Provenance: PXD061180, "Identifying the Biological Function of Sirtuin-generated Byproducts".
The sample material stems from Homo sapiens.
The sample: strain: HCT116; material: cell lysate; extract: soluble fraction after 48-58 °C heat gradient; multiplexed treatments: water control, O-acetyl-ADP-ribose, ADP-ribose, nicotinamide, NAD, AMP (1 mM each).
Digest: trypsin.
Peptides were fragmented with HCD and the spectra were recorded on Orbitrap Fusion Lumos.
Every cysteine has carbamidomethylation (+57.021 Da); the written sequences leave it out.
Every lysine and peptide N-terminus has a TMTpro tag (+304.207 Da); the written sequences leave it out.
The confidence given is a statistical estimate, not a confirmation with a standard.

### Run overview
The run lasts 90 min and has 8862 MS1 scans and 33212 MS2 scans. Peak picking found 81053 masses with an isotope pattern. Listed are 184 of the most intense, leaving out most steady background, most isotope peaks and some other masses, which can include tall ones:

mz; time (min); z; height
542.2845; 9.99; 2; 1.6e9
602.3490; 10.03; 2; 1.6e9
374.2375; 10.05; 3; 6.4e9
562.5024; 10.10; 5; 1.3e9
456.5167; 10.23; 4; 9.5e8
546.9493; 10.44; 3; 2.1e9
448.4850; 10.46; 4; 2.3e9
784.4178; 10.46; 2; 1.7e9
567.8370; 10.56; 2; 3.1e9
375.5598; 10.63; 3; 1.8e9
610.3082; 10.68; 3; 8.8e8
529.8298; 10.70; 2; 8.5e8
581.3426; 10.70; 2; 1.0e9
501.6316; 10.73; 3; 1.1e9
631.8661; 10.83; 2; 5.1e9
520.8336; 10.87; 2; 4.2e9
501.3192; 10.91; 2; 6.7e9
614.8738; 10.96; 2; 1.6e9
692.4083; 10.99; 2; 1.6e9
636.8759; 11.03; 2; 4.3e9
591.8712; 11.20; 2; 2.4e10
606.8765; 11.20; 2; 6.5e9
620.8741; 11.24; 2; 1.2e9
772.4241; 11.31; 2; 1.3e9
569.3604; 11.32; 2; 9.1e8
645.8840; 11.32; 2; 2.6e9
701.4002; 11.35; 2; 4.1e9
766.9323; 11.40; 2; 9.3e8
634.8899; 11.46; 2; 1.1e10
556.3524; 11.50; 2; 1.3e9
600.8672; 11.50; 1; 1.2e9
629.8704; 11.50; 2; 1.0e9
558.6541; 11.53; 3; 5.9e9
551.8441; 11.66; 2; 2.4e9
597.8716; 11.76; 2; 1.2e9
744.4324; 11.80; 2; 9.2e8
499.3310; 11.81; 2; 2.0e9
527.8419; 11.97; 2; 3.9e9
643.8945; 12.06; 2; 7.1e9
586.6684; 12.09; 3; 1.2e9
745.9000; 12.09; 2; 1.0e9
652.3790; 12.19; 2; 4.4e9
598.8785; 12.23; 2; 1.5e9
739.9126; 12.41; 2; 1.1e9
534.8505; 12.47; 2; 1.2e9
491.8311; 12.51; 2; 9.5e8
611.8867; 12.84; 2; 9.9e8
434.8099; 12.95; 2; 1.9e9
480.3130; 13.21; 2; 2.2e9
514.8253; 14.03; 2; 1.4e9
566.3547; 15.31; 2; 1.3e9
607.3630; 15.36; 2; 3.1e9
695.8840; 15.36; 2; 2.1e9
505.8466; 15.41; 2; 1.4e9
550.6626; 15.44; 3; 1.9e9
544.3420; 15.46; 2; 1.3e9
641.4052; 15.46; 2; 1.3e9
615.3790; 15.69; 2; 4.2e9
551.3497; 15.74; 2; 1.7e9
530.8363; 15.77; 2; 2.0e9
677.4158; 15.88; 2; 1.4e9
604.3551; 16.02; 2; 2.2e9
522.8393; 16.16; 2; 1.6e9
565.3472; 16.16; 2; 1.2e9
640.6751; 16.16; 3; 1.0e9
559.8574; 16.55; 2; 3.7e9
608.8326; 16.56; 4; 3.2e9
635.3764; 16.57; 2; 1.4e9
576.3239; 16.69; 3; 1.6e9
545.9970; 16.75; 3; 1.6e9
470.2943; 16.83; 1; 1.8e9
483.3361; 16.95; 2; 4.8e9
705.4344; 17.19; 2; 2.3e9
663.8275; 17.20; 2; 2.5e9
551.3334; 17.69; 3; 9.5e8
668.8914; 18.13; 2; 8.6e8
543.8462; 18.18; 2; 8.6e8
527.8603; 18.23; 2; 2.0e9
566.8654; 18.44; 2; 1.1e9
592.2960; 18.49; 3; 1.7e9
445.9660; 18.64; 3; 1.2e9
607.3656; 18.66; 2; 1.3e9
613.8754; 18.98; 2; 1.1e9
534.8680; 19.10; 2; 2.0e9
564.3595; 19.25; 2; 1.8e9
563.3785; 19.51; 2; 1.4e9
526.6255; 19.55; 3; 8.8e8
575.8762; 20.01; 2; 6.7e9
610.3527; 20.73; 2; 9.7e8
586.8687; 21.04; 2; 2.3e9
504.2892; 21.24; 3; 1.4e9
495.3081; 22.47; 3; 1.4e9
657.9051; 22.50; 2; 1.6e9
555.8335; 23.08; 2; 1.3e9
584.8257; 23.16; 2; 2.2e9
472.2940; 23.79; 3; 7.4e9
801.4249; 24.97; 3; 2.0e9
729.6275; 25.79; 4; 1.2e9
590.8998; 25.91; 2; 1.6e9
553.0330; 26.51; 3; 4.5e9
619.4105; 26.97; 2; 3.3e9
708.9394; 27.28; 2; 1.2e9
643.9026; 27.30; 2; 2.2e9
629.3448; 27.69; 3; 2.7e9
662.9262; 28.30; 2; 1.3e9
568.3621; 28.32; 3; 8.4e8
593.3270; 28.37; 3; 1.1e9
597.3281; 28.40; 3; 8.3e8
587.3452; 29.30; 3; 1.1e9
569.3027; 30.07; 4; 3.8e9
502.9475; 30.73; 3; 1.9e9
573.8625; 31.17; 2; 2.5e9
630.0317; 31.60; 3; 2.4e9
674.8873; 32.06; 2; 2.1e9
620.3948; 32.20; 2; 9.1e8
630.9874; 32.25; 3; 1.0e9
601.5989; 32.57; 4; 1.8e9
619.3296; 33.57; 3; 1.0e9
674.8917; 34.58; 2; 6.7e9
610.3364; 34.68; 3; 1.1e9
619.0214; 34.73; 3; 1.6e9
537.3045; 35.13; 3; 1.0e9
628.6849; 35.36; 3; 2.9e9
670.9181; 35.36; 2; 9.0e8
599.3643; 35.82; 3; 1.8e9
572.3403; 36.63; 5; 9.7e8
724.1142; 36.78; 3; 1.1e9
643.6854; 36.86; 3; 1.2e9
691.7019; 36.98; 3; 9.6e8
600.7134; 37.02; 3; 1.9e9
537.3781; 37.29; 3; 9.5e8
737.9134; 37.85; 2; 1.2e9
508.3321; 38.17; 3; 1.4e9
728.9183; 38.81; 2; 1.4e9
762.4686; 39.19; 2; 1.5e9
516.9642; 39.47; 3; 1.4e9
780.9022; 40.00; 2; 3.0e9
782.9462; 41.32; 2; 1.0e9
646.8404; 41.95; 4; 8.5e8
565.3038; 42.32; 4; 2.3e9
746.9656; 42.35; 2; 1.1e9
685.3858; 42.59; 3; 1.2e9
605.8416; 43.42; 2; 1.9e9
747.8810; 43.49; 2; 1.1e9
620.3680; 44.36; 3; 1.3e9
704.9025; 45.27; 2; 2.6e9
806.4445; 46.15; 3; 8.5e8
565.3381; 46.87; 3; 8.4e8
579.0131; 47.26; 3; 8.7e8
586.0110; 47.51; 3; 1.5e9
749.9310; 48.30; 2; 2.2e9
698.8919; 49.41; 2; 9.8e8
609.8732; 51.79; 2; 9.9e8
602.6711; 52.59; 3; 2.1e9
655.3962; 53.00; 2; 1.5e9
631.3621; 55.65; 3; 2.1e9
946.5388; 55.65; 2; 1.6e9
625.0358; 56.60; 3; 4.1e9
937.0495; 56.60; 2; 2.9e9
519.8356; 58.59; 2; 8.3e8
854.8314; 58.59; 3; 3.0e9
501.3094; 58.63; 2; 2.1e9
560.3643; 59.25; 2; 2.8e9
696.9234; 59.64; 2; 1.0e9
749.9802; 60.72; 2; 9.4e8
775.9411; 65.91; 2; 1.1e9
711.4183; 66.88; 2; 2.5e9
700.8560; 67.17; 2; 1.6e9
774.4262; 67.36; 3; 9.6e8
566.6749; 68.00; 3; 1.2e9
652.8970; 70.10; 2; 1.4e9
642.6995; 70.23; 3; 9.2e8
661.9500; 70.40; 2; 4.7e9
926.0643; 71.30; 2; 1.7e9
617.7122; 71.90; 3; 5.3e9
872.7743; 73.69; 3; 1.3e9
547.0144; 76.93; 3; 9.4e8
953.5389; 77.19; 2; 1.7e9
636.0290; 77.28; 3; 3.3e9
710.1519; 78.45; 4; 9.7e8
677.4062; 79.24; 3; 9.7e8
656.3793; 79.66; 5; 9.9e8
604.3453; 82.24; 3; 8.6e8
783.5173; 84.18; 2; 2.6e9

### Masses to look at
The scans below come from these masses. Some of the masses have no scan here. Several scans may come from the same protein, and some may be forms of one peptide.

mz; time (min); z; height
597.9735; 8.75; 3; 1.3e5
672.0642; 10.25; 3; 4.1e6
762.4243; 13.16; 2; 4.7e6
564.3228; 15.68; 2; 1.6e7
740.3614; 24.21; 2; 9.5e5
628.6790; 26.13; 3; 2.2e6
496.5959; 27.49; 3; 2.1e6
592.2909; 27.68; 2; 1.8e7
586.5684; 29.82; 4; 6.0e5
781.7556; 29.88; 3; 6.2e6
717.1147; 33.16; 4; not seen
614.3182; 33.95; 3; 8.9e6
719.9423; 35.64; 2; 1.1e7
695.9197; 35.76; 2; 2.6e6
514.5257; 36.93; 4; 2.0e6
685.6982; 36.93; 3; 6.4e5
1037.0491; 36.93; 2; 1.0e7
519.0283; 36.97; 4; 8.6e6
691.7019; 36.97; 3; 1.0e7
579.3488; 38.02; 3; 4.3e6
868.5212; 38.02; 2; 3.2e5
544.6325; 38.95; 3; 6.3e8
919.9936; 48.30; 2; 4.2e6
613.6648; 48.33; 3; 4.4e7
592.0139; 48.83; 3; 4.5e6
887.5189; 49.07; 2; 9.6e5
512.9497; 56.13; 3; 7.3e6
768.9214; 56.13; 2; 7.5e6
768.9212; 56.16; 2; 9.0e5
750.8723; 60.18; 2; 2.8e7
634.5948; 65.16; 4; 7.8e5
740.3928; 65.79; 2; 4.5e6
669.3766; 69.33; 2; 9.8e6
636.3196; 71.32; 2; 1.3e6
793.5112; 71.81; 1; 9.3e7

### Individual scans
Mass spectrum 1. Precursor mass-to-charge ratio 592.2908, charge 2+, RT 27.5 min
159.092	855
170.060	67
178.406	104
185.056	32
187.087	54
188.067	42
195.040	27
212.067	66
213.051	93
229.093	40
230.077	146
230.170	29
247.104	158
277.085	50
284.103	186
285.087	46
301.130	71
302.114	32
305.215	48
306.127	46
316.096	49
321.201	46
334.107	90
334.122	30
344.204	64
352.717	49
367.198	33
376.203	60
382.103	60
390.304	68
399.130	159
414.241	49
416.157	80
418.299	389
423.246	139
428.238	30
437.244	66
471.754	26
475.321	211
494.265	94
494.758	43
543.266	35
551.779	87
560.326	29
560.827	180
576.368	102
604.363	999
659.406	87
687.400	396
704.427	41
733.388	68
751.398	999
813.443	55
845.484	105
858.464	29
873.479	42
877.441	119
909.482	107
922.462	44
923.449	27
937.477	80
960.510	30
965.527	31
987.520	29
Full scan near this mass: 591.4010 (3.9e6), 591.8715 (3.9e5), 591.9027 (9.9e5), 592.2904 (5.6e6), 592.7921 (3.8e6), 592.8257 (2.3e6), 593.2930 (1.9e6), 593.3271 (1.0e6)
Peptide: LGEM(+15.99)WNN (confidence 0.95)
What each peak is: 159.09 = immonium W | 229.09 = y2-18 | 230.08 = y2-17 | 247.10 = y2 | 277.09 = EM(+15.99) internal | 301.13 = WN internal | 305.22 = cleaved tag | 306.13 = M(+15.99)W-28 internal | 316.10 = GEM(+15.99)-18 internal | 334.11 = GEM(+15.99) internal | 334.12 = M(+15.99)W internal | 390.30 = a1 | 416.16 = y3-17 | 418.30 = b1 | 475.32 = b2 | 576.37 = a3 | 604.36 = b3 | 687.40 = b4-64 | 733.39 = b4-18 | 751.40 = b4 | 873.48 = b5-64 | 909.48 = a5 | 937.48 = b5 | 987.52 = b6-64

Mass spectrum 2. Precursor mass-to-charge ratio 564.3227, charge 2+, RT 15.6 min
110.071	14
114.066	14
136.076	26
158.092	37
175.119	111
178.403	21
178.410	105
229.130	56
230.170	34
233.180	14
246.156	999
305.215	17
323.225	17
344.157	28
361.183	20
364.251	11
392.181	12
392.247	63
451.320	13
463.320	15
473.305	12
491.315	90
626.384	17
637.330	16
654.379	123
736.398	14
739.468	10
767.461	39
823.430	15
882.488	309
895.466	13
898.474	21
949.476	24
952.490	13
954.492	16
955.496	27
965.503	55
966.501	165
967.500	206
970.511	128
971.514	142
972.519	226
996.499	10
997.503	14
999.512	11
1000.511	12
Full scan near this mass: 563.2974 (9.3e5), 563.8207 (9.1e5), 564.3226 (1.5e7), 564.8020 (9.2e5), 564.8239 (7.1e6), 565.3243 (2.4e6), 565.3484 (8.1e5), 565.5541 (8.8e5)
Peptide: SVYIDAR (confidence 0.99)
What each peak is: 136.08 = immonium Y | 158.09 = y1-17 | 175.12 = y1 | 229.13 = y2-17 | 246.16 = y2 | 305.22 = cleaved tag | 344.16 = y3-17 | 361.18 = y3 | 364.25 = a1 | 392.18 = YID internal | 392.25 = b1 | 463.32 = a2 | 473.31 = b2-18 | 491.32 = b2 | 626.38 = a3 | 637.33 = y5 | 654.38 = b3 | 736.40 = y6 | 739.47 = a4 | 767.46 = b4 | 882.49 = b5

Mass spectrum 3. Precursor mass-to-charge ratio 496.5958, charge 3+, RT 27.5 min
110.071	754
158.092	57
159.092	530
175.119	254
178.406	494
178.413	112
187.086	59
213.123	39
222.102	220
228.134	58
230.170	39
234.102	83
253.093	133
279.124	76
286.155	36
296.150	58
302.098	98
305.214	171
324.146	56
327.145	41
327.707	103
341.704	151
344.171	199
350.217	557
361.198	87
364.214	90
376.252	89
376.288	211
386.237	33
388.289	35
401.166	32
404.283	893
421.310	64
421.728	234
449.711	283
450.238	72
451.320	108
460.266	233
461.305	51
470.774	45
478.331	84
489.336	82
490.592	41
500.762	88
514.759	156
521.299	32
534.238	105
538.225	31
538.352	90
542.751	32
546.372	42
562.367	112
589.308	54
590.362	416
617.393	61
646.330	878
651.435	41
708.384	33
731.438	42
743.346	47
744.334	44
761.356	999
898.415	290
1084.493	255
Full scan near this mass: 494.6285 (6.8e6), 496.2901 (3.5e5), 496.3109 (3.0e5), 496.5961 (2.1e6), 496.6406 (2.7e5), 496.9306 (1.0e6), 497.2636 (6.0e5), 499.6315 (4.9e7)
Peptide: VWHDGEVWR (confidence 0.99)
What each peak is: 110.07 = immonium H | 158.09 = y1-17 | 159.09 = immonium W | 175.12 = y1 | 253.09 = HD internal | 286.16 = y4-18^2+ | 296.15 = WH-28 internal | 302.10 = DGE internal | 305.21 = cleaved tag | 324.15 = WH internal | 344.17 = y2-17 | 361.20 = y2 | 364.21 = b3^2+ | 376.29 = a1 | 401.17 = DGEV internal | 404.28 = b1 | 421.73 = b4^2+ | 449.71 = y7^2+ | 450.24 = b5^2+ | 460.27 = y3 | 490.59 = parent-18^3+ | 514.76 = b6^2+ | 534.24 = y8-17^2+ | 542.75 = y8^2+ | 562.37 = a2 | 589.31 = y4 | 590.36 = b2 | 646.33 = y5 | 743.35 = y6-18 | 744.33 = y6-17 | 761.36 = y6 | 898.42 = y7 | 1084.49 = y8

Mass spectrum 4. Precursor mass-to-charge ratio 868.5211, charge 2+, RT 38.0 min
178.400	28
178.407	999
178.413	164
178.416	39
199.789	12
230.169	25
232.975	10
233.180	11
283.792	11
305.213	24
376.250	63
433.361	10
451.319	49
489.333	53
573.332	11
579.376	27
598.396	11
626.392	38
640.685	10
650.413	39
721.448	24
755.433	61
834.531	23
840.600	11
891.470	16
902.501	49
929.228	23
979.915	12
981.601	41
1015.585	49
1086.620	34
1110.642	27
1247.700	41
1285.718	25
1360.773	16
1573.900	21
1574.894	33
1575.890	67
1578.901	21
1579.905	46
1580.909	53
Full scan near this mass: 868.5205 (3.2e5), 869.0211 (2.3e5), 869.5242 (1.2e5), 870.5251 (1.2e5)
Peptide: AIHEFLAAQK (confidence 0.99)
What each peak is: 305.21 = cleaved tag | 376.25 = b1 | 451.32 = y1 | 489.33 = b2 | 579.38 = y2 | 598.40 = a3 | 626.39 = b3 | 650.41 = y3 | 721.45 = y4 | 755.43 = b4 | 834.53 = y5 | 902.50 = b5 | 981.60 = y6 | 1015.59 = b6 | 1086.62 = b7 | 1110.64 = y7 | 1247.70 = y8 | 1285.72 = b9 | 1360.77 = y9

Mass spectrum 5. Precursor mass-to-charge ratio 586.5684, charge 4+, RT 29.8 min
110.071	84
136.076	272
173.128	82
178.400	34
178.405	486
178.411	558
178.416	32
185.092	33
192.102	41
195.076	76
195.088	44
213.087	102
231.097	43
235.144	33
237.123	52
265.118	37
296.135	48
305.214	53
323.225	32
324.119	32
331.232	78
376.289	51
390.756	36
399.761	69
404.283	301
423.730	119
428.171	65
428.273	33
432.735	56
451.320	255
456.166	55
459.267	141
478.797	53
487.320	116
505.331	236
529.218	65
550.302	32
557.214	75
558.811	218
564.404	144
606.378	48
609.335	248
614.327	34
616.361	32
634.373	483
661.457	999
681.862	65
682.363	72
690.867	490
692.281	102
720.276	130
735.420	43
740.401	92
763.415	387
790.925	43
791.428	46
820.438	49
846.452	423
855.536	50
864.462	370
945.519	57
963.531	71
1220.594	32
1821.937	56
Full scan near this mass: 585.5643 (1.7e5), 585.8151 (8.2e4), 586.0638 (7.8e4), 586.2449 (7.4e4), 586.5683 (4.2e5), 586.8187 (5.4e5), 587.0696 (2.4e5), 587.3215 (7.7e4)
Peptide: VTEETVYTCTGHPLK (confidence 0.99)
What each peak is: 110.07 = immonium H | 136.08 = immonium Y | 195.09 = GH internal | 213.09 = TE-18 internal | 231.10 = TE internal | 237.12 = YT-28 internal | 265.12 = YT internal | 296.14 = TGH internal | 305.21 = cleaved tag | 331.23 = y3^2+ | 376.29 = a1 | 399.76 = y4^2+ | 404.28 = b1 | 428.27 = y5^2+ | 451.32 = y1 | 456.17 = CTGH internal | 478.80 = y6^2+ | 487.32 = b2-18 | 505.33 = b2 | 550.30 = y7-17^2+ | 558.81 = y7^2+ | 564.40 = y2 | 606.38 = a3 | 609.34 = y8^2+ | 616.36 = b3-18 | 634.37 = b3 | 661.46 = y3 | 681.86 = y9-18^2+ | 682.36 = y9-18^2+ M+1 | 690.87 = y9^2+ | 735.42 = a4 | 740.40 = y10^2+ | 763.42 = b4 | 790.93 = y11^2+ | 791.43 = y11^2+ M+1 | 846.45 = b5-18 | 855.54 = y5 | 864.46 = b5 | 945.52 = b6-18 | 963.53 = b6

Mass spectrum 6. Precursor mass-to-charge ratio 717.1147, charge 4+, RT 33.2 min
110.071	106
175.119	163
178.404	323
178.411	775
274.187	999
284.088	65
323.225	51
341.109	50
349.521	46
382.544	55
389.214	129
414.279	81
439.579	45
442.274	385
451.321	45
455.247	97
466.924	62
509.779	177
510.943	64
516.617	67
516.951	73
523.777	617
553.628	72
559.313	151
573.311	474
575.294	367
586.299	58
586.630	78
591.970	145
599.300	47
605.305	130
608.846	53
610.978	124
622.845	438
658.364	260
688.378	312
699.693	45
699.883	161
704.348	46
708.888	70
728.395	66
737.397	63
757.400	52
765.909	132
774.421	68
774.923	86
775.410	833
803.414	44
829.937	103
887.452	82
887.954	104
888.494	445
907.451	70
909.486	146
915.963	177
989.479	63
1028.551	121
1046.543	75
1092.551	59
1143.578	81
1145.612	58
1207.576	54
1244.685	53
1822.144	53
Peptide: HPNQQHVVATGGQDGM(+15.99)LSIWDVR (confidence 0.99)
What each peak is: 110.07 = immonium H | 175.12 = y1 | 274.19 = y2 | 349.52 = b6^3+ | 382.54 = b7^3+ | 389.21 = y3 | 414.28 = a1 | 442.27 = b1 | 455.25 = b5^2+ | 510.94 = b12^3+ | 523.78 = b6^2+ | 553.63 = b13^3+ | 573.31 = b7^2+ | 575.29 = y4 | 591.97 = b14^3+ | 610.98 = b15^3+ | 622.85 = b8^2+ | 658.36 = b9^2+ | 688.38 = y5 | 699.88 = b10-18^2+ | 704.35 = PNQQHV internal | 708.89 = b10^2+ | 728.40 = b11-18^2+ | 737.40 = b11^2+ | 757.40 = y6-18 | 765.91 = b12^2+ | 775.41 = y6 | 829.94 = b13^2+ | 887.45 = b14^2+ | 887.95 = b14^2+ M+1 | 888.49 = y7 | 907.45 = b15-17^2+ | 909.49 = b5 | 915.96 = b15^2+ | 989.48 = b16^2+ | 1028.55 = y9-64 | 1046.54 = b6 | 1092.55 = y9 | 1143.58 = y10-64 | 1145.61 = b7 | 1207.58 = y10 | 1244.69 = b8

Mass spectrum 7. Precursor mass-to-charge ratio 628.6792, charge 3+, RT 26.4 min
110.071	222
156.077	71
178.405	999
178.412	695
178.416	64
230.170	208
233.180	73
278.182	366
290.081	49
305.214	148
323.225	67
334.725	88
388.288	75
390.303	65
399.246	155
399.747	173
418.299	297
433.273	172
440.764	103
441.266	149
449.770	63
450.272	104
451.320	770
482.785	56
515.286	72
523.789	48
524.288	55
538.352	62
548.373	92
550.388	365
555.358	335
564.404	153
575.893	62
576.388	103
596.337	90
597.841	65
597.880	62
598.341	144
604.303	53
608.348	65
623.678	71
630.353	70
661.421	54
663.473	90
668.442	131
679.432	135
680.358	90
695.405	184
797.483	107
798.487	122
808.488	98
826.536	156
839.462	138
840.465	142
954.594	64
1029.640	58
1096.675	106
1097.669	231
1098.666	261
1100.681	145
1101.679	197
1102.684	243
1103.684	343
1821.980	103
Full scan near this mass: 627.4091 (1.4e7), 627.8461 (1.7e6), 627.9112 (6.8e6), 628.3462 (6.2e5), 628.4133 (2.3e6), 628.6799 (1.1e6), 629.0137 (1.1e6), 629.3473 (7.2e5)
Peptide: IHLETM(+15.99)CEVK (confidence 0.99)
What each peak is: 110.07 = immonium H | 278.18 = b2^2+ | 305.21 = cleaved tag | 334.73 = b3^2+ | 390.30 = a1 | 399.25 = b4^2+ | 418.30 = b1 | 440.76 = b5-18^2+ | 449.77 = b5^2+ | 451.32 = y1 | 550.39 = y2 | 555.36 = b2 | 661.42 = y3-18 | 668.44 = b3 | 679.43 = y3 | 797.48 = b4 | 839.46 = y4 | 840.47 = y4 M+1

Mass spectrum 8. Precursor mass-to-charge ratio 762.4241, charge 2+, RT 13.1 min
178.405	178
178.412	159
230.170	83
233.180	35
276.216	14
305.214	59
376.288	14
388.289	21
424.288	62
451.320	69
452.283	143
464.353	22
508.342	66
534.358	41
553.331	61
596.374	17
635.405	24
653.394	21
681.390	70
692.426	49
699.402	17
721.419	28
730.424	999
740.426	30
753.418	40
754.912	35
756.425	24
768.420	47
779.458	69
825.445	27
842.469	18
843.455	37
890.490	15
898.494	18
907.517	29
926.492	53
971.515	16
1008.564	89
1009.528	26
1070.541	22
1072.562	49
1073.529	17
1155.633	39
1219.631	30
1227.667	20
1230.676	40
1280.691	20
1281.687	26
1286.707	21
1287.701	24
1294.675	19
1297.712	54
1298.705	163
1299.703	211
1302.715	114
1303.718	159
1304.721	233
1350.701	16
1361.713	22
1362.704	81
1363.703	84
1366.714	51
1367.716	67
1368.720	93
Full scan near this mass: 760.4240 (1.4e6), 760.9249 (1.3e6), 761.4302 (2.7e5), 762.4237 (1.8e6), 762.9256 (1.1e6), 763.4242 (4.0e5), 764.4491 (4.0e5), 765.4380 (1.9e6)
Peptide: FTQSGTM(+15.99)K (confidence 0.99)
What each peak is: 305.21 = cleaved tag | 424.29 = a1 | 451.32 = y1 | 452.28 = b1 | 534.36 = y2-64 | 553.33 = b2 | 635.41 = y3-64 | 653.39 = a3 | 681.39 = b3 | 692.43 = y4-64 | 699.40 = y3 | 730.42 = parent-64^2+ | 740.43 = a4 | 753.42 = parent-18^2+ | 756.43 = y4 | 768.42 = b4 | 779.46 = y5-64 | 825.45 = b5 | 843.46 = y5 | 898.49 = a6 | 907.52 = y6-64 | 926.49 = b6 | 971.52 = y6 | 1008.56 = y7-64 | 1009.53 = b7-64 | 1072.56 = y7 | 1073.53 = b7

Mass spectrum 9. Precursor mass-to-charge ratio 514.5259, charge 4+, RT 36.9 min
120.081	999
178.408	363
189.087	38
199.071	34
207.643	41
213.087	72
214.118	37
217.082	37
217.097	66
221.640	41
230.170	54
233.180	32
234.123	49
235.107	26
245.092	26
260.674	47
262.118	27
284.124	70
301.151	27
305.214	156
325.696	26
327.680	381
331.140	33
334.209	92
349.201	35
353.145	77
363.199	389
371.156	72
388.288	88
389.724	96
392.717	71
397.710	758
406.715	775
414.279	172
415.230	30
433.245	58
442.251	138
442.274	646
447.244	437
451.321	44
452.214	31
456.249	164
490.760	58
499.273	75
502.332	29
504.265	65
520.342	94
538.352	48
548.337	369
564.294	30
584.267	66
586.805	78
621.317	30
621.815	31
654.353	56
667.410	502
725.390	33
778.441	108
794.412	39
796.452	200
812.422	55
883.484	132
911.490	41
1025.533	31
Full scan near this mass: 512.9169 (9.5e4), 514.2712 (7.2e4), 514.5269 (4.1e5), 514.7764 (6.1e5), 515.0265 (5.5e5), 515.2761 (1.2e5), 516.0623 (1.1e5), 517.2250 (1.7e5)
Peptide: HPDASVNFSEFS(-18.01)K (confidence 0.90)
What each peak is: 120.08 = immonium F | 189.09 = SE-28 internal | 199.07 = SE-18 internal | 213.09 = PD internal | 214.12 = VN internal | 217.08 = SE internal | 217.10 = FS(-18.01) internal | 221.64 = b1^2+ | 234.12 = NF-28 internal | 235.11 = FS internal | 260.67 = y2^2+ | 262.12 = NF internal | 284.12 = PDA internal | 301.15 = SVN internal | 305.21 = cleaved tag | 325.70 = y3-17^2+ | 327.68 = b3^2+ | 334.21 = y3^2+ | 363.20 = b4^2+ | 371.16 = PDAS internal | 389.72 = y4-18^2+ | 397.71 = b5-18^2+ | 406.72 = b5^2+ | 414.28 = a1 | 433.25 = y5-18^2+ | 442.27 = b1 | 447.24 = b6-18^2+ | 451.32 = y1 | 456.25 = b6^2+ | 502.33 = y2-18 | 504.27 = b7-18^2+ | 520.34 = y2 | 564.29 = y7-17^2+ | 584.27 = PDASVN internal | 586.81 = b8^2+ | 621.32 = b9-18^2+ | 621.82 = b9-18^2+ M+1 | 654.35 = b3 | 667.41 = y3 | 725.39 = b4 | 778.44 = y4-18 | 794.41 = b5-18 | 796.45 = y4 | 812.42 = b5 | 883.48 = y5 | 911.49 = b6 | 1025.53 = b7

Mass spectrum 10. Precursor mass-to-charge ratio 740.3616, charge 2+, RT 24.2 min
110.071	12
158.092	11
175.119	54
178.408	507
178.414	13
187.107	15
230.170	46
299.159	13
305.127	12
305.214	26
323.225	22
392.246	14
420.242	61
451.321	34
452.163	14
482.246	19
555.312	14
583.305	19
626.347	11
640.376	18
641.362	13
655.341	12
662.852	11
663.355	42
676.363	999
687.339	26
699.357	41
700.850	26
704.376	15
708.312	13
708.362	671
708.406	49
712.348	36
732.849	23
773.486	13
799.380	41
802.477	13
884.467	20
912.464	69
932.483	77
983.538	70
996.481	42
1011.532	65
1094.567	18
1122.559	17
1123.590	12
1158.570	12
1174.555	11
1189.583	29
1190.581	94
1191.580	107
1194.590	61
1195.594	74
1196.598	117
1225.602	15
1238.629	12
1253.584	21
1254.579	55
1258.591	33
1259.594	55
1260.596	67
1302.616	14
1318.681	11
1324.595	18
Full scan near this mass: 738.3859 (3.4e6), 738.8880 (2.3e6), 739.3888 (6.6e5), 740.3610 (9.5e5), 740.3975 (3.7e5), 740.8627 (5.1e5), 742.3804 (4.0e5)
Peptide: DYESLVM(+15.99)M(+15.99)R (confidence 0.90)
What each peak is: 158.09 = y1-17 | 175.12 = y1 | 305.13 = y2-17 | 305.21 = cleaved tag | 392.25 = a1 | 420.24 = b1 | 452.16 = y3-17 | 555.31 = a2 | 583.31 = b2 | 704.38 = y6-64 | 708.36 = parent-64^2+ | 712.35 = b3 | 799.38 = b4 | 884.47 = a5 | 912.46 = b5 | 983.54 = a6 | 996.48 = y8-64 | 1011.53 = b6 | 1094.57 = b7-64 | 1158.57 = b7

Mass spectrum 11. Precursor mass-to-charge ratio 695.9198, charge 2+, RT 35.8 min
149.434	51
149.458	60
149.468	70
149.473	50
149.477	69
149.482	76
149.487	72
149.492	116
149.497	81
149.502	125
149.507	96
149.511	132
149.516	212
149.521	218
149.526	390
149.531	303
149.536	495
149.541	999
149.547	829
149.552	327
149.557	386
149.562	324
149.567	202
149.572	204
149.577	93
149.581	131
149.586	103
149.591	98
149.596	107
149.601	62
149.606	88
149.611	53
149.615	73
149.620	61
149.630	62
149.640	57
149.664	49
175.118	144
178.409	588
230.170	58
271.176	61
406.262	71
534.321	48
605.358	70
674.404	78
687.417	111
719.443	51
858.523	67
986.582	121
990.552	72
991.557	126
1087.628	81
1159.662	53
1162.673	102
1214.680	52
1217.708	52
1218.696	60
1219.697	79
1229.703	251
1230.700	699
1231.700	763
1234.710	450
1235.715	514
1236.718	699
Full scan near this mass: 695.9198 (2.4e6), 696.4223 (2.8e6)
Peptide: TQALSGAGILR (confidence 0.60)
What each peak is: 175.12 = y1 | 271.18 = y2-17 | 406.26 = b1 | 534.32 = b2 | 605.36 = b3 | 990.55 = b8

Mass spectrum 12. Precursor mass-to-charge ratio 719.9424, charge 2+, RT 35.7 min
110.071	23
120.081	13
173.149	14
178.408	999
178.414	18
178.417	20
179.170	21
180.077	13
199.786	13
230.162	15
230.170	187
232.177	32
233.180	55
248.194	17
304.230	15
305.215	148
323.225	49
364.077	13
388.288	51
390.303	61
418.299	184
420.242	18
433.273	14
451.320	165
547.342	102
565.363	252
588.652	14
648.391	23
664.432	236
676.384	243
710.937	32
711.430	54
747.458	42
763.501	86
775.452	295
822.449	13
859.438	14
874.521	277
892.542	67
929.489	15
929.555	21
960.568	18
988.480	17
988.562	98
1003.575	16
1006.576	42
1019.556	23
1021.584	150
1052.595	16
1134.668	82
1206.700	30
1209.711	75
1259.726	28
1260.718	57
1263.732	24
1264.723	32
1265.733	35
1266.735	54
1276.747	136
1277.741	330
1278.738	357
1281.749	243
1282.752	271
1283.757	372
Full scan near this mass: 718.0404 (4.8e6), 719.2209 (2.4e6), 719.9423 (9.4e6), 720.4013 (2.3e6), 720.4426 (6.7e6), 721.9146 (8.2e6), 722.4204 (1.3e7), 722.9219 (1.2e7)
Peptide: LEEVVNK (confidence 0.99)
What each peak is: 305.22 = cleaved tag | 390.30 = a1 | 418.30 = b1 | 451.32 = y1 | 547.34 = b2 | 565.36 = y2 | 648.39 = a3 | 664.43 = y3 | 676.38 = b3 | 710.94 = parent-18^2+ | 711.43 = parent-17^2+ | 747.46 = a4 | 763.50 = y4 | 775.45 = b4 | 874.52 = b5 | 892.54 = y5 | 960.57 = a6 | 988.56 = b6 | 1003.58 = y6-18 | 1021.58 = y6

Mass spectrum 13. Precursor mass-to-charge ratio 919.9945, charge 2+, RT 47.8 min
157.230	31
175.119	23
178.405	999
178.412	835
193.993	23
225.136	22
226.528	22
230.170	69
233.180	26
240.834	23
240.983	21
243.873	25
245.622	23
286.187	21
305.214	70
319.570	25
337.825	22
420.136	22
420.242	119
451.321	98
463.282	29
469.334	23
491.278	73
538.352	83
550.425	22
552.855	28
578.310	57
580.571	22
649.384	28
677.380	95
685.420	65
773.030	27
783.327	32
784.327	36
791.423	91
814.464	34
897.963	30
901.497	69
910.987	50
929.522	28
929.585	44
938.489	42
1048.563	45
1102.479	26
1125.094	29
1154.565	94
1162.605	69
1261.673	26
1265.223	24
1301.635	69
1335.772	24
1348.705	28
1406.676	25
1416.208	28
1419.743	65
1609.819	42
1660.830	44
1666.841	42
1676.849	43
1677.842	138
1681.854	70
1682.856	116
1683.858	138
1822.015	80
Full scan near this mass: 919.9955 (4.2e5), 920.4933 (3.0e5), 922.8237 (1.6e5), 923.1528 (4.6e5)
Peptide: DASVNFSEFSK (confidence 0.99)
What each peak is: 305.21 = cleaved tag | 420.24 = b1 | 451.32 = y1 | 463.28 = a2 | 491.28 = b2 | 538.35 = y2 | 578.31 = b3 | 649.38 = a4 | 677.38 = b4 | 685.42 = y3 | 791.42 = b5 | 814.46 = y4 | 901.50 = y5 | 910.99 = parent-18^2+ | 938.49 = b6 | 1048.56 = y6 | 1154.57 = b8 | 1162.61 = y7 | 1261.67 = y8 | 1301.64 = b9 | 1348.71 = y9 | 1419.74 = y10

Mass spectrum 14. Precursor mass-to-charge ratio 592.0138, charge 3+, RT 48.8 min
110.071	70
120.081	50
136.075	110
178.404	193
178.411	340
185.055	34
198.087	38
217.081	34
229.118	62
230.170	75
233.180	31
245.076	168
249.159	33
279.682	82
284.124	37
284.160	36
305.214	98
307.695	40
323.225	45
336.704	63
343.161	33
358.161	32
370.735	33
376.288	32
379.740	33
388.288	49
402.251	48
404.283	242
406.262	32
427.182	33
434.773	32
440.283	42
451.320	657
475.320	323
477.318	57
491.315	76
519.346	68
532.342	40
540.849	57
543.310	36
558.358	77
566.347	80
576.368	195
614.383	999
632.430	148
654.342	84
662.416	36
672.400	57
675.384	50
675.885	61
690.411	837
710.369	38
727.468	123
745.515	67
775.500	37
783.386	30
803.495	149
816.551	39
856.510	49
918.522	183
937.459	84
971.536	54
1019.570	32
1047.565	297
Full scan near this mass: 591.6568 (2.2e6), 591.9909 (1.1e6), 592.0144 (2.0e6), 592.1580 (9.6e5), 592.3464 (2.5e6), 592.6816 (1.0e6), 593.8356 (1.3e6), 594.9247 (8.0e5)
Peptide: VATNIDEIYK (confidence 0.99)
What each peak is: 136.08 = immonium Y | 217.08 = DE-28 internal | 229.12 = ID internal | 245.08 = DE internal | 305.21 = cleaved tag | 307.70 = y2^2+ | 343.16 = NID internal | 358.16 = IDE internal | 376.29 = a1 | 404.28 = b1 | 451.32 = y1 | 475.32 = b2 | 558.36 = b3-18 | 576.37 = b3 | 614.38 = y2 | 662.42 = a4 | 672.40 = b4-18 | 690.41 = b4 | 727.47 = y3 | 775.50 = a5 | 803.50 = b5 | 856.51 = y4 | 918.52 = b6 | 971.54 = y5 | 1019.57 = a7 | 1047.57 = b7

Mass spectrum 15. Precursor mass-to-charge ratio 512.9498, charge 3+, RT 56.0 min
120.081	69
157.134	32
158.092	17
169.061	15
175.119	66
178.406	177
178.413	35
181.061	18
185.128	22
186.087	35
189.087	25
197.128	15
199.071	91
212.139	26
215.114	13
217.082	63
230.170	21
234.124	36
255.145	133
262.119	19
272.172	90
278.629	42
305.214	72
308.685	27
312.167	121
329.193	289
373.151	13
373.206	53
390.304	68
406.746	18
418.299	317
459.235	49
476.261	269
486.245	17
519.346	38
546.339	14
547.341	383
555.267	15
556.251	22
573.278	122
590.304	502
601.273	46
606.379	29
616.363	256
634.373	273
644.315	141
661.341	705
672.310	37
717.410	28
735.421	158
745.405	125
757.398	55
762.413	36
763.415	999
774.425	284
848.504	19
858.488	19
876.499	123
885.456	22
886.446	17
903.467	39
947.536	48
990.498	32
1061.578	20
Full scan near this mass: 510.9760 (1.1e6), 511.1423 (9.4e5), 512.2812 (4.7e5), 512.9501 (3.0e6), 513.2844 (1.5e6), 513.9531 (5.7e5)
Peptide: LESELANFGPR (confidence 0.99)
What each peak is: 120.08 = immonium F | 157.13 = LA-28 internal | 158.09 = y1-17 | 175.12 = y1 | 185.13 = LA internal | 186.09 = AN internal | 189.09 = ES-28 internal | 199.07 = ES-18 internal | 217.08 = ES internal | 234.12 = NF-28 internal | 255.15 = y2-17 | 262.12 = NF internal | 272.17 = y2 | 305.21 = cleaved tag | 312.17 = y3-17 | 329.19 = y3 | 390.30 = a1 | 418.30 = b1 | 459.24 = y4-17 | 476.26 = y4 | 519.35 = a2 | 547.34 = b2 | 573.28 = y5-17 | 590.30 = y5 | 606.38 = a3 | 616.36 = b3-18 | 634.37 = b3 | 644.32 = y6-17 | 661.34 = y6 | 735.42 = a4 | 745.41 = b4-18 | 757.40 = y7-17 | 763.42 = b4 | 774.43 = y7 | 848.50 = a5 | 858.49 = b5-18 | 876.50 = b5 | 885.46 = y8-18 | 886.45 = y8-17 | 903.47 = y8 | 947.54 = b6 | 990.50 = y9 | 1061.58 = b7

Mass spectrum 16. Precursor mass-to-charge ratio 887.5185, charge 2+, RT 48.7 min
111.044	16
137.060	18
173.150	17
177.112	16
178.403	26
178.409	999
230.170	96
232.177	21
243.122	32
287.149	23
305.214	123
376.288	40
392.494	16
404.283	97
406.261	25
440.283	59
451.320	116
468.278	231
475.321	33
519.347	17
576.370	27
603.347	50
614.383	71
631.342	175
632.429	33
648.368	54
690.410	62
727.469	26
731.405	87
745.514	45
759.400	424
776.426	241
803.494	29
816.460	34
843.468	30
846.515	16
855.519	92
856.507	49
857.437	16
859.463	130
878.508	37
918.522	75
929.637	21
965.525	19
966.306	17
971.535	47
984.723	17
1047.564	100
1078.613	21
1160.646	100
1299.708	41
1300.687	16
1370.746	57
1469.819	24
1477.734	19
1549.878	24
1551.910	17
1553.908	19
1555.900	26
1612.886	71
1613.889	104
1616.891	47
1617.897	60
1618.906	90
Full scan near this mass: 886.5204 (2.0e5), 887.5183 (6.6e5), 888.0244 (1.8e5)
The same neutral mass as scan 14, in a different charge state and at about the same time. Recurring here: scan 14's b5, b6, b7, y1, y2, y3, y4 and y5.
Peptide: VATNIDEIYK (confidence 0.99)
What each peak is: 305.21 = cleaved tag | 376.29 = a1 | 404.28 = b1 | 451.32 = y1 | 475.32 = b2 | 576.37 = b3 | 614.38 = y2 | 690.41 = b4 | 727.47 = y3 | 803.49 = b5 | 856.51 = y4 | 878.51 = parent-18^2+ | 918.52 = b6 | 971.54 = y5 | 1047.56 = b7 | 1160.65 = b8 | 1299.71 = y8 | 1370.75 = y9

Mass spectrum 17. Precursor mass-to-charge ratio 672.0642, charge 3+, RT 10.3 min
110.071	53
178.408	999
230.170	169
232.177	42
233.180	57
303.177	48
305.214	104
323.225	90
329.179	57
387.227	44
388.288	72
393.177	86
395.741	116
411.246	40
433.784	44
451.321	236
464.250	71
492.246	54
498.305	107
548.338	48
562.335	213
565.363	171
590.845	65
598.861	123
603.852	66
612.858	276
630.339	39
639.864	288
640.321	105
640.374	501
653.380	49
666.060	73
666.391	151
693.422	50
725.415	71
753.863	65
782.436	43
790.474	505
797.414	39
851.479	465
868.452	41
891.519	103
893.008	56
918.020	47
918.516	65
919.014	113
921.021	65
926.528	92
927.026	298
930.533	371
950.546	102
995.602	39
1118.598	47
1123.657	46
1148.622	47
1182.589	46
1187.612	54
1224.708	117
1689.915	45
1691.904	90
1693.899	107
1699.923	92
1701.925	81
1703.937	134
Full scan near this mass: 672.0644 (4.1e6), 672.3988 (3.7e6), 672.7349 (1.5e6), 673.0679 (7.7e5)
Peptide: KEEQRHM(+15.99)K (confidence 0.90)
What each peak is: 110.07 = immonium H | 305.21 = cleaved tag | 433.78 = b2^2+ | 451.32 = y1 | 498.31 = b3^2+ | 562.34 = b4^2+ | 666.06 = parent-18^3+ | 666.39 = parent-17^3+ | 782.44 = b7^2+ | 891.52 = y4 | 995.60 = b3 | 1123.66 = b4 | 1148.62 = y6

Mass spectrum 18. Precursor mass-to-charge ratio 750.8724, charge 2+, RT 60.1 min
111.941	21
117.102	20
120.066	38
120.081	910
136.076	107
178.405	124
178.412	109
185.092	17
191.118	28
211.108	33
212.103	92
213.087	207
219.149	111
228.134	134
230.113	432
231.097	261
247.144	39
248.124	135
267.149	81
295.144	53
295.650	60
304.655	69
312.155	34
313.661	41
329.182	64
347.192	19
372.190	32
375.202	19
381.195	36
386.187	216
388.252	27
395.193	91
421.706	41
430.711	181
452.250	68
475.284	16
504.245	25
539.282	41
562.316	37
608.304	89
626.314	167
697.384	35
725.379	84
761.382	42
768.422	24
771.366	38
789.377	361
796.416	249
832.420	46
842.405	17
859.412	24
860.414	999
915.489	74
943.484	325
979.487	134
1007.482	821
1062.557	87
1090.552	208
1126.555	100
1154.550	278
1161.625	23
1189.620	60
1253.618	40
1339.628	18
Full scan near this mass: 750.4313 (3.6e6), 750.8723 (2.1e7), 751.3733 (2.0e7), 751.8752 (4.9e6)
Peptide: M(+15.99)SSYAFFVQT (confidence 0.99)
What each peak is: 120.07 = y1 | 120.08 = immonium F | 136.08 = immonium Y | 219.15 = FV-28 internal | 228.13 = VQ internal | 230.11 = y2-18 | 231.10 = y2-17 | 247.14 = FV internal | 248.12 = y2 | 267.15 = FF-28 internal | 295.14 = FF internal | 329.18 = y3-18 | 347.19 = y3 | 375.20 = FVQ internal | 452.25 = b1 | 475.28 = b2-64 | 539.28 = b2 | 562.32 = b3-64 | 608.30 = b3-18 | 626.31 = b3 | 725.38 = b4-64 | 761.38 = a4 | 771.37 = b4-18 | 789.38 = b4 | 796.42 = b5-64 | 832.42 = a5 | 842.41 = b5-18 | 860.41 = b5 | 943.48 = b6-64 | 979.49 = a6 | 1007.48 = b6 | 1090.55 = b7-64 | 1126.56 = a7 | 1154.55 = b7 | 1189.62 = b8-64 | 1253.62 = b8

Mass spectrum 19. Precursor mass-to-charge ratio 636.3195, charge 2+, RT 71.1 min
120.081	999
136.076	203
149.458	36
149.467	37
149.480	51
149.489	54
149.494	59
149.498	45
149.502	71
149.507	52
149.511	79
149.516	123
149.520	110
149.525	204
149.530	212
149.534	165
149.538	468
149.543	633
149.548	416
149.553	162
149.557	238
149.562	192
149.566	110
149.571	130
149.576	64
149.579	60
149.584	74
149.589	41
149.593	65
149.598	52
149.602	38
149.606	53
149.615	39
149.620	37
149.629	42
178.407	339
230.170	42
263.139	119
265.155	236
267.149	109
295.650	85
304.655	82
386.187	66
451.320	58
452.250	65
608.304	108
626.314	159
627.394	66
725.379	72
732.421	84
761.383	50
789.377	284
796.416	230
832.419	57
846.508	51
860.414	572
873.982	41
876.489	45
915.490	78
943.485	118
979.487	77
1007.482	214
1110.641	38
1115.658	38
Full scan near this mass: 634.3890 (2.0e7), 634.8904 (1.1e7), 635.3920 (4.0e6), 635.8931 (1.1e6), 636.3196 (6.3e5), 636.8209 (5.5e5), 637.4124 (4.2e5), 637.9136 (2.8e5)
Compared with scan 18, the neutral mass is about 229.11 Da lighter. Shared peaks include that scan's b1, b3, b4, b5 and b6.
Peptide: M(+15.99)SSYAFFV (confidence 0.98)
What each peak is: 120.08 = immonium F | 136.08 = immonium Y | 265.16 = y2 | 452.25 = b1 | 608.30 = b3-18 | 626.31 = b3 | 725.38 = b4-64 | 761.38 = a4 | 789.38 = b4 | 796.42 = b5-64 | 832.42 = a5 | 860.41 = b5 | 943.49 = b6-64 | 979.49 = a6 | 1007.48 = b6

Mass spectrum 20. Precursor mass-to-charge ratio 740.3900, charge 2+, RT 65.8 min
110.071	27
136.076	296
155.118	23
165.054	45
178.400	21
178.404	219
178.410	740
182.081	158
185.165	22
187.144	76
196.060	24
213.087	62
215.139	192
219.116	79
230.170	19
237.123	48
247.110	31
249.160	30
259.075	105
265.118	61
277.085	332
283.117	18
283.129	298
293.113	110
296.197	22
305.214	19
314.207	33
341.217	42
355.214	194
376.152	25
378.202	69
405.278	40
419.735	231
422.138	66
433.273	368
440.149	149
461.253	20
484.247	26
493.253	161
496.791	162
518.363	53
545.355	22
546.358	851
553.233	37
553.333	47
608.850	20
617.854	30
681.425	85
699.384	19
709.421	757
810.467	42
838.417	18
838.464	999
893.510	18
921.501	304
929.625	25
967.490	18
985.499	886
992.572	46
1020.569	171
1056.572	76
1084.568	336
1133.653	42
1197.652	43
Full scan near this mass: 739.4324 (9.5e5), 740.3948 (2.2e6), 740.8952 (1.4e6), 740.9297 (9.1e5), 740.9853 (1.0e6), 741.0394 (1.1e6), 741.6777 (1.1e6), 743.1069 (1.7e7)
Peptide: QLYEM(+15.99)VLTY (confidence 0.99)
What each peak is: 136.08 = immonium Y | 182.08 = y1 | 187.14 = LT-28 internal | 215.14 = LT internal | 219.12 = M(+15.99)V-28 internal | 247.11 = M(+15.99)V internal | 259.08 = EM(+15.99)-18 internal | 265.12 = y2-18 | 277.09 = EM(+15.99) internal | 283.13 = y2 | 293.11 = YE internal | 296.20 = VLT-18 internal | 305.21 = cleaved tag | 314.21 = VLT internal | 376.15 = EM(+15.99)V internal | 378.20 = y3-18 | 405.28 = a1 | 422.14 = YEM(+15.99)-18 internal | 433.27 = b1 | 440.15 = YEM(+15.99) internal | 518.36 = a2 | 546.36 = b2 | 553.23 = LYEM(+15.99) internal | 681.43 = a3 | 709.42 = b3 | 810.47 = a4 | 838.46 = b4 | 921.50 = b5-64 | 967.49 = b5-18 | 985.50 = b5 | 1020.57 = b6-64 | 1056.57 = a6 | 1084.57 = b6 | 1133.65 = b7-64 | 1197.65 = b7

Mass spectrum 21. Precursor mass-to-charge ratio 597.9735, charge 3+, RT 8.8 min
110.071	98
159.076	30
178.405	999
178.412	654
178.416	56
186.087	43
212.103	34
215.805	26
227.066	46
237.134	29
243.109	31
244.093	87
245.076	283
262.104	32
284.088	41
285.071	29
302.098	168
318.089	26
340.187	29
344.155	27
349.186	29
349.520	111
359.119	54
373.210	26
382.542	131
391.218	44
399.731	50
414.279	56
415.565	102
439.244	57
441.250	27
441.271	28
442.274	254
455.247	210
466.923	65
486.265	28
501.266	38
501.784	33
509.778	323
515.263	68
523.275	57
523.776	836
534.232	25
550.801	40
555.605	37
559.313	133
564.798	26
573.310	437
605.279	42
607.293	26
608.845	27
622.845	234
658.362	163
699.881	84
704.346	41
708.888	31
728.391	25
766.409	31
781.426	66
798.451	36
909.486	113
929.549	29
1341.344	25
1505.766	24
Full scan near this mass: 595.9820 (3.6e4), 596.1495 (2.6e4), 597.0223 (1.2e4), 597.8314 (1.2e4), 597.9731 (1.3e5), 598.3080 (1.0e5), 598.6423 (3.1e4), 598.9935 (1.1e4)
Against scan 6, the neutral mass is about 1073.53 Da lighter. Shared peaks include scan 6's b1, b5, b5^2+, b6^2+, b7^2+, b8^2+, b9^2+ and b10^2+.
Peptide: HPNQQHVVATGGQD (confidence 0.99)
What each peak is: 110.07 = immonium H | 159.08 = TG internal | 186.09 = GQ internal | 212.10 = PN internal | 237.13 = HV internal | 243.11 = NQ internal | 244.09 = y2-18 | 245.08 = y2-17 | 262.10 = y2 | 302.10 = y3-17 | 344.16 = TGGQ internal | 359.12 = y4-17 | 391.22 = b4^2+ | 414.28 = a1 | 442.27 = b1 | 455.25 = b5^2+ | 515.26 = b6-17^2+ | 523.78 = b6^2+ | 564.80 = b7-17^2+ | 573.31 = b7^2+ | 605.28 = PNQQH internal | 622.85 = b8^2+ | 658.36 = b9^2+ | 699.88 = b10-18^2+ | 704.35 = PNQQHV internal | 708.89 = b10^2+ | 728.39 = b11-18^2+ | 781.43 = b4 | 909.49 = b5

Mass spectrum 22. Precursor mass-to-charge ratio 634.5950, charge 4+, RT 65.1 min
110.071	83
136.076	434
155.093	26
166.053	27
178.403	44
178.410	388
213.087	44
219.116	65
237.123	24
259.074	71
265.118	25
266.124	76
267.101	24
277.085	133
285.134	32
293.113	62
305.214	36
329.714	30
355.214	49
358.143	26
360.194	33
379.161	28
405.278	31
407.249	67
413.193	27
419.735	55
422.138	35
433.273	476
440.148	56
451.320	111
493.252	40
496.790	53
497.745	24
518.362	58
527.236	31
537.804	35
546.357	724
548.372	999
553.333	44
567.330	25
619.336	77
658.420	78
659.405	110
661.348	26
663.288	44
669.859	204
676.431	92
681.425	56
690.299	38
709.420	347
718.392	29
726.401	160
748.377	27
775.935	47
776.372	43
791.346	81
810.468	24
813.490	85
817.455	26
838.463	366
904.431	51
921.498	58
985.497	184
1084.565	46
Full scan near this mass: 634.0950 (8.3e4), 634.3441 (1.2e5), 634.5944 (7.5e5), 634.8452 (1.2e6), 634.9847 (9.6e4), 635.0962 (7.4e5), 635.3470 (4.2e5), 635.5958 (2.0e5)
Relative to scan 20, the neutral mass is about 1055.59 Da heavier. Recurring here: scan 20's b1, b2, b3, b4, b5 and b6.
Peptide: QLYEM(+15.99)VLTYNFHQPK (confidence 0.99)
What each peak is: 110.07 = immonium H | 136.08 = immonium Y | 237.12 = TY-28 internal | 259.07 = EM(+15.99)-18 internal | 265.12 = TY internal | 266.12 = HQ internal | 277.09 = EM(+15.99) internal | 285.13 = FH internal | 293.11 = YE internal | 305.21 = cleaved tag | 360.19 = M(+15.99)VL internal | 379.16 = TYN internal | 405.28 = a1 | 407.25 = y4^2+ | 413.19 = FHQ internal | 422.14 = YEM(+15.99)-18 internal | 433.27 = b1 | 440.15 = YEM(+15.99) internal | 451.32 = y1 | 518.36 = a2 | 527.24 = NFHQ internal | 537.80 = y6^2+ | 546.36 = b2 | 548.37 = y2 | 619.34 = y7^2+ | 658.42 = y3-18 | 659.41 = y3-17 | 661.35 = y8-17^2+ | 669.86 = y8^2+ | 676.43 = y3 | 681.43 = a3 | 709.42 = b3 | 726.40 = y9^2+ | 775.94 = y10^2+ | 810.47 = a4 | 813.49 = y4 | 838.46 = b4 | 921.50 = b5-64 | 985.50 = b5 | 1084.57 = b6

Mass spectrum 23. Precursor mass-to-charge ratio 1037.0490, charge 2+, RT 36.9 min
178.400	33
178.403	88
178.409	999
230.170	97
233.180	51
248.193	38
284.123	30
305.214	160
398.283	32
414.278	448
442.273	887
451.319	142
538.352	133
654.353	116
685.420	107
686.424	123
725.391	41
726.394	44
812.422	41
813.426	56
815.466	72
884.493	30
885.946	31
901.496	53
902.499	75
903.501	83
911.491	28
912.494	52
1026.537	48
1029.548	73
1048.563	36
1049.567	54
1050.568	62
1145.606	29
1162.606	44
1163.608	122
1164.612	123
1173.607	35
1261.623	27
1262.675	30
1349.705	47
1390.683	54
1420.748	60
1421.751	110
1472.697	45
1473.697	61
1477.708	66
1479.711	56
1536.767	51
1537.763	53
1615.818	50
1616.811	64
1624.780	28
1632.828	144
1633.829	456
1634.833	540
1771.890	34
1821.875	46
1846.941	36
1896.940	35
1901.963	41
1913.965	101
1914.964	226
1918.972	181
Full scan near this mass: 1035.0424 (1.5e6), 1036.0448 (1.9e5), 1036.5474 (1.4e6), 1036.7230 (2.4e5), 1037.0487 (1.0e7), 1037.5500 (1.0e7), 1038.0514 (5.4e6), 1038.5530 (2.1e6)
Compared with scan 9, the neutral mass is about 18.01 Da heavier. Shared peaks include scan 9's b1, b3, b4, b5, b6 and y1. Moved by the same mass: that scan's y2 to 538.35, y3 to 685.42, y5 to 901.50.
Peptide: HPDASVNFSEFSK (confidence 0.99)
What each peak is: 284.12 = PDA internal | 305.21 = cleaved tag | 414.28 = a1 | 442.27 = b1 | 451.32 = y1 | 538.35 = y2 | 654.35 = b3 | 685.42 = y3 | 725.39 = b4 | 812.42 = b5 | 901.50 = y5 | 911.49 = b6 | 1048.56 = y6 | 1162.61 = y7

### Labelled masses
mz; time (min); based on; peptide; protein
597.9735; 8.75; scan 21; HPNQQHVVATGGQD; NUP43
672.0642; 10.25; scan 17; KEEQRHM(+15.99)K; SMC1A
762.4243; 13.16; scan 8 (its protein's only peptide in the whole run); FTQSGTM(+15.99)K; CTCFL (or a close relative) (rests on one peptide)
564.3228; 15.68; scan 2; SVYIDAR; ZC3H15
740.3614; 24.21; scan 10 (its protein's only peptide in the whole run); DYESLVM(+15.99)M(+15.99)R; DNAJC17 (rests on one peptide)
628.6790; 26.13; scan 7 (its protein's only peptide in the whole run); IHLETM(+15.99)CEVK; PYROXD1 (rests on one peptide)
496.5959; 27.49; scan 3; VWHDGEVWR; TPP2
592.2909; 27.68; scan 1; LGEM(+15.99)WNN; HMGB1 (or a close relative)
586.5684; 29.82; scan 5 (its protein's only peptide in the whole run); VTEETVYTCTGHPLK; RFC5 (rests on one peptide)
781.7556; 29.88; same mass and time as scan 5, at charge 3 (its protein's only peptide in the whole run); VTEETVYTCTGHPLK; RFC5 (rests on one peptide)
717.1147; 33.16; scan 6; HPNQQHVVATGGQDGM(+15.99)LSIWDVR; NUP43
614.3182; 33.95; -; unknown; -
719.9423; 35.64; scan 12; LEEVVNK; ZC3H15
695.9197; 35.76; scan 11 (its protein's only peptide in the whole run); TQALSGAGILR (uncertain); SNX2, if the peptide is right (rests on one peptide)
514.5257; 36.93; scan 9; HPDASVNFSEFS(-18.01)K; HMGB1
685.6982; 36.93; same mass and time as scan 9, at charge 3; HPDASVNFSEFS(-18.01)K; HMGB1
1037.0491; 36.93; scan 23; HPDASVNFSEFSK; HMGB1
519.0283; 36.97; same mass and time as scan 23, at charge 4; HPDASVNFSEFSK; HMGB1
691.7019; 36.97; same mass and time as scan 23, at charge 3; HPDASVNFSEFSK; HMGB1
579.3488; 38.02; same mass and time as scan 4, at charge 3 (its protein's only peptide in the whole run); AIHEFLAAQK; BOD1 (rests on one peptide)
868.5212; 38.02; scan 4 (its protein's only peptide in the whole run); AIHEFLAAQK; BOD1 (rests on one peptide)
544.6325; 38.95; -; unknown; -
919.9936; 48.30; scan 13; DASVNFSEFSK; HMGB1
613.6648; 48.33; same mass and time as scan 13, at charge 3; DASVNFSEFSK; HMGB1
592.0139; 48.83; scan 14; VATNIDEIYK; SMC1A
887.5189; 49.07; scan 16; VATNIDEIYK; SMC1A
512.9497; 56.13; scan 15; LESELANFGPR; SMC1A
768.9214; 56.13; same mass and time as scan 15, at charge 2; LESELANFGPR; SMC1A
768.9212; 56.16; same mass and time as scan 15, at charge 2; LESELANFGPR; SMC1A
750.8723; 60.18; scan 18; M(+15.99)SSYAFFVQT; HMGB1 (or a close relative)
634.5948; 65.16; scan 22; QLYEM(+15.99)VLTYNFHQPK; TPP2
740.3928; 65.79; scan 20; QLYEM(+15.99)VLTY; TPP2
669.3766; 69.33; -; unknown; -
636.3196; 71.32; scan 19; M(+15.99)SSYAFFV; HMGB1 (or a close relative)
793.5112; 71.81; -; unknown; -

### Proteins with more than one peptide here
- Scans 1, 9, 13, 18, 19 and 23: 5 peptides of High mobility group protein B1 (HMGB1, P09429). These scans cover residues 13-22, 31-43 and 129-135 of its 215 residues. 3 of the peptides could also come from a close relative.
- Scans 2 and 12: 2 peptides of Zinc finger CCCH domain-containing protein 15 (ZC3H15, Q8WU90). These scans cover residues 135-141 and 158-164 of its 426 residues.
- Scans 3, 20 and 22: 3 peptides of Tripeptidyl-peptidase 2 (TPP2, P29144). These scans cover residues 199-207 and 818-832 of its 1249 residues.
- Scans 6 and 21: 2 peptides of Nucleoporin Nup43 (NUP43, Q8NFH3). These scans cover residues 226-248 of its 380 residues.
- Scans 14, 15, 16 and 17: 3 peptides of Structural maintenance of chromosomes protein 1A (SMC1A, Q14683). These scans cover residues 737-747, 854-861 and 1077-1086 of its 1233 residues.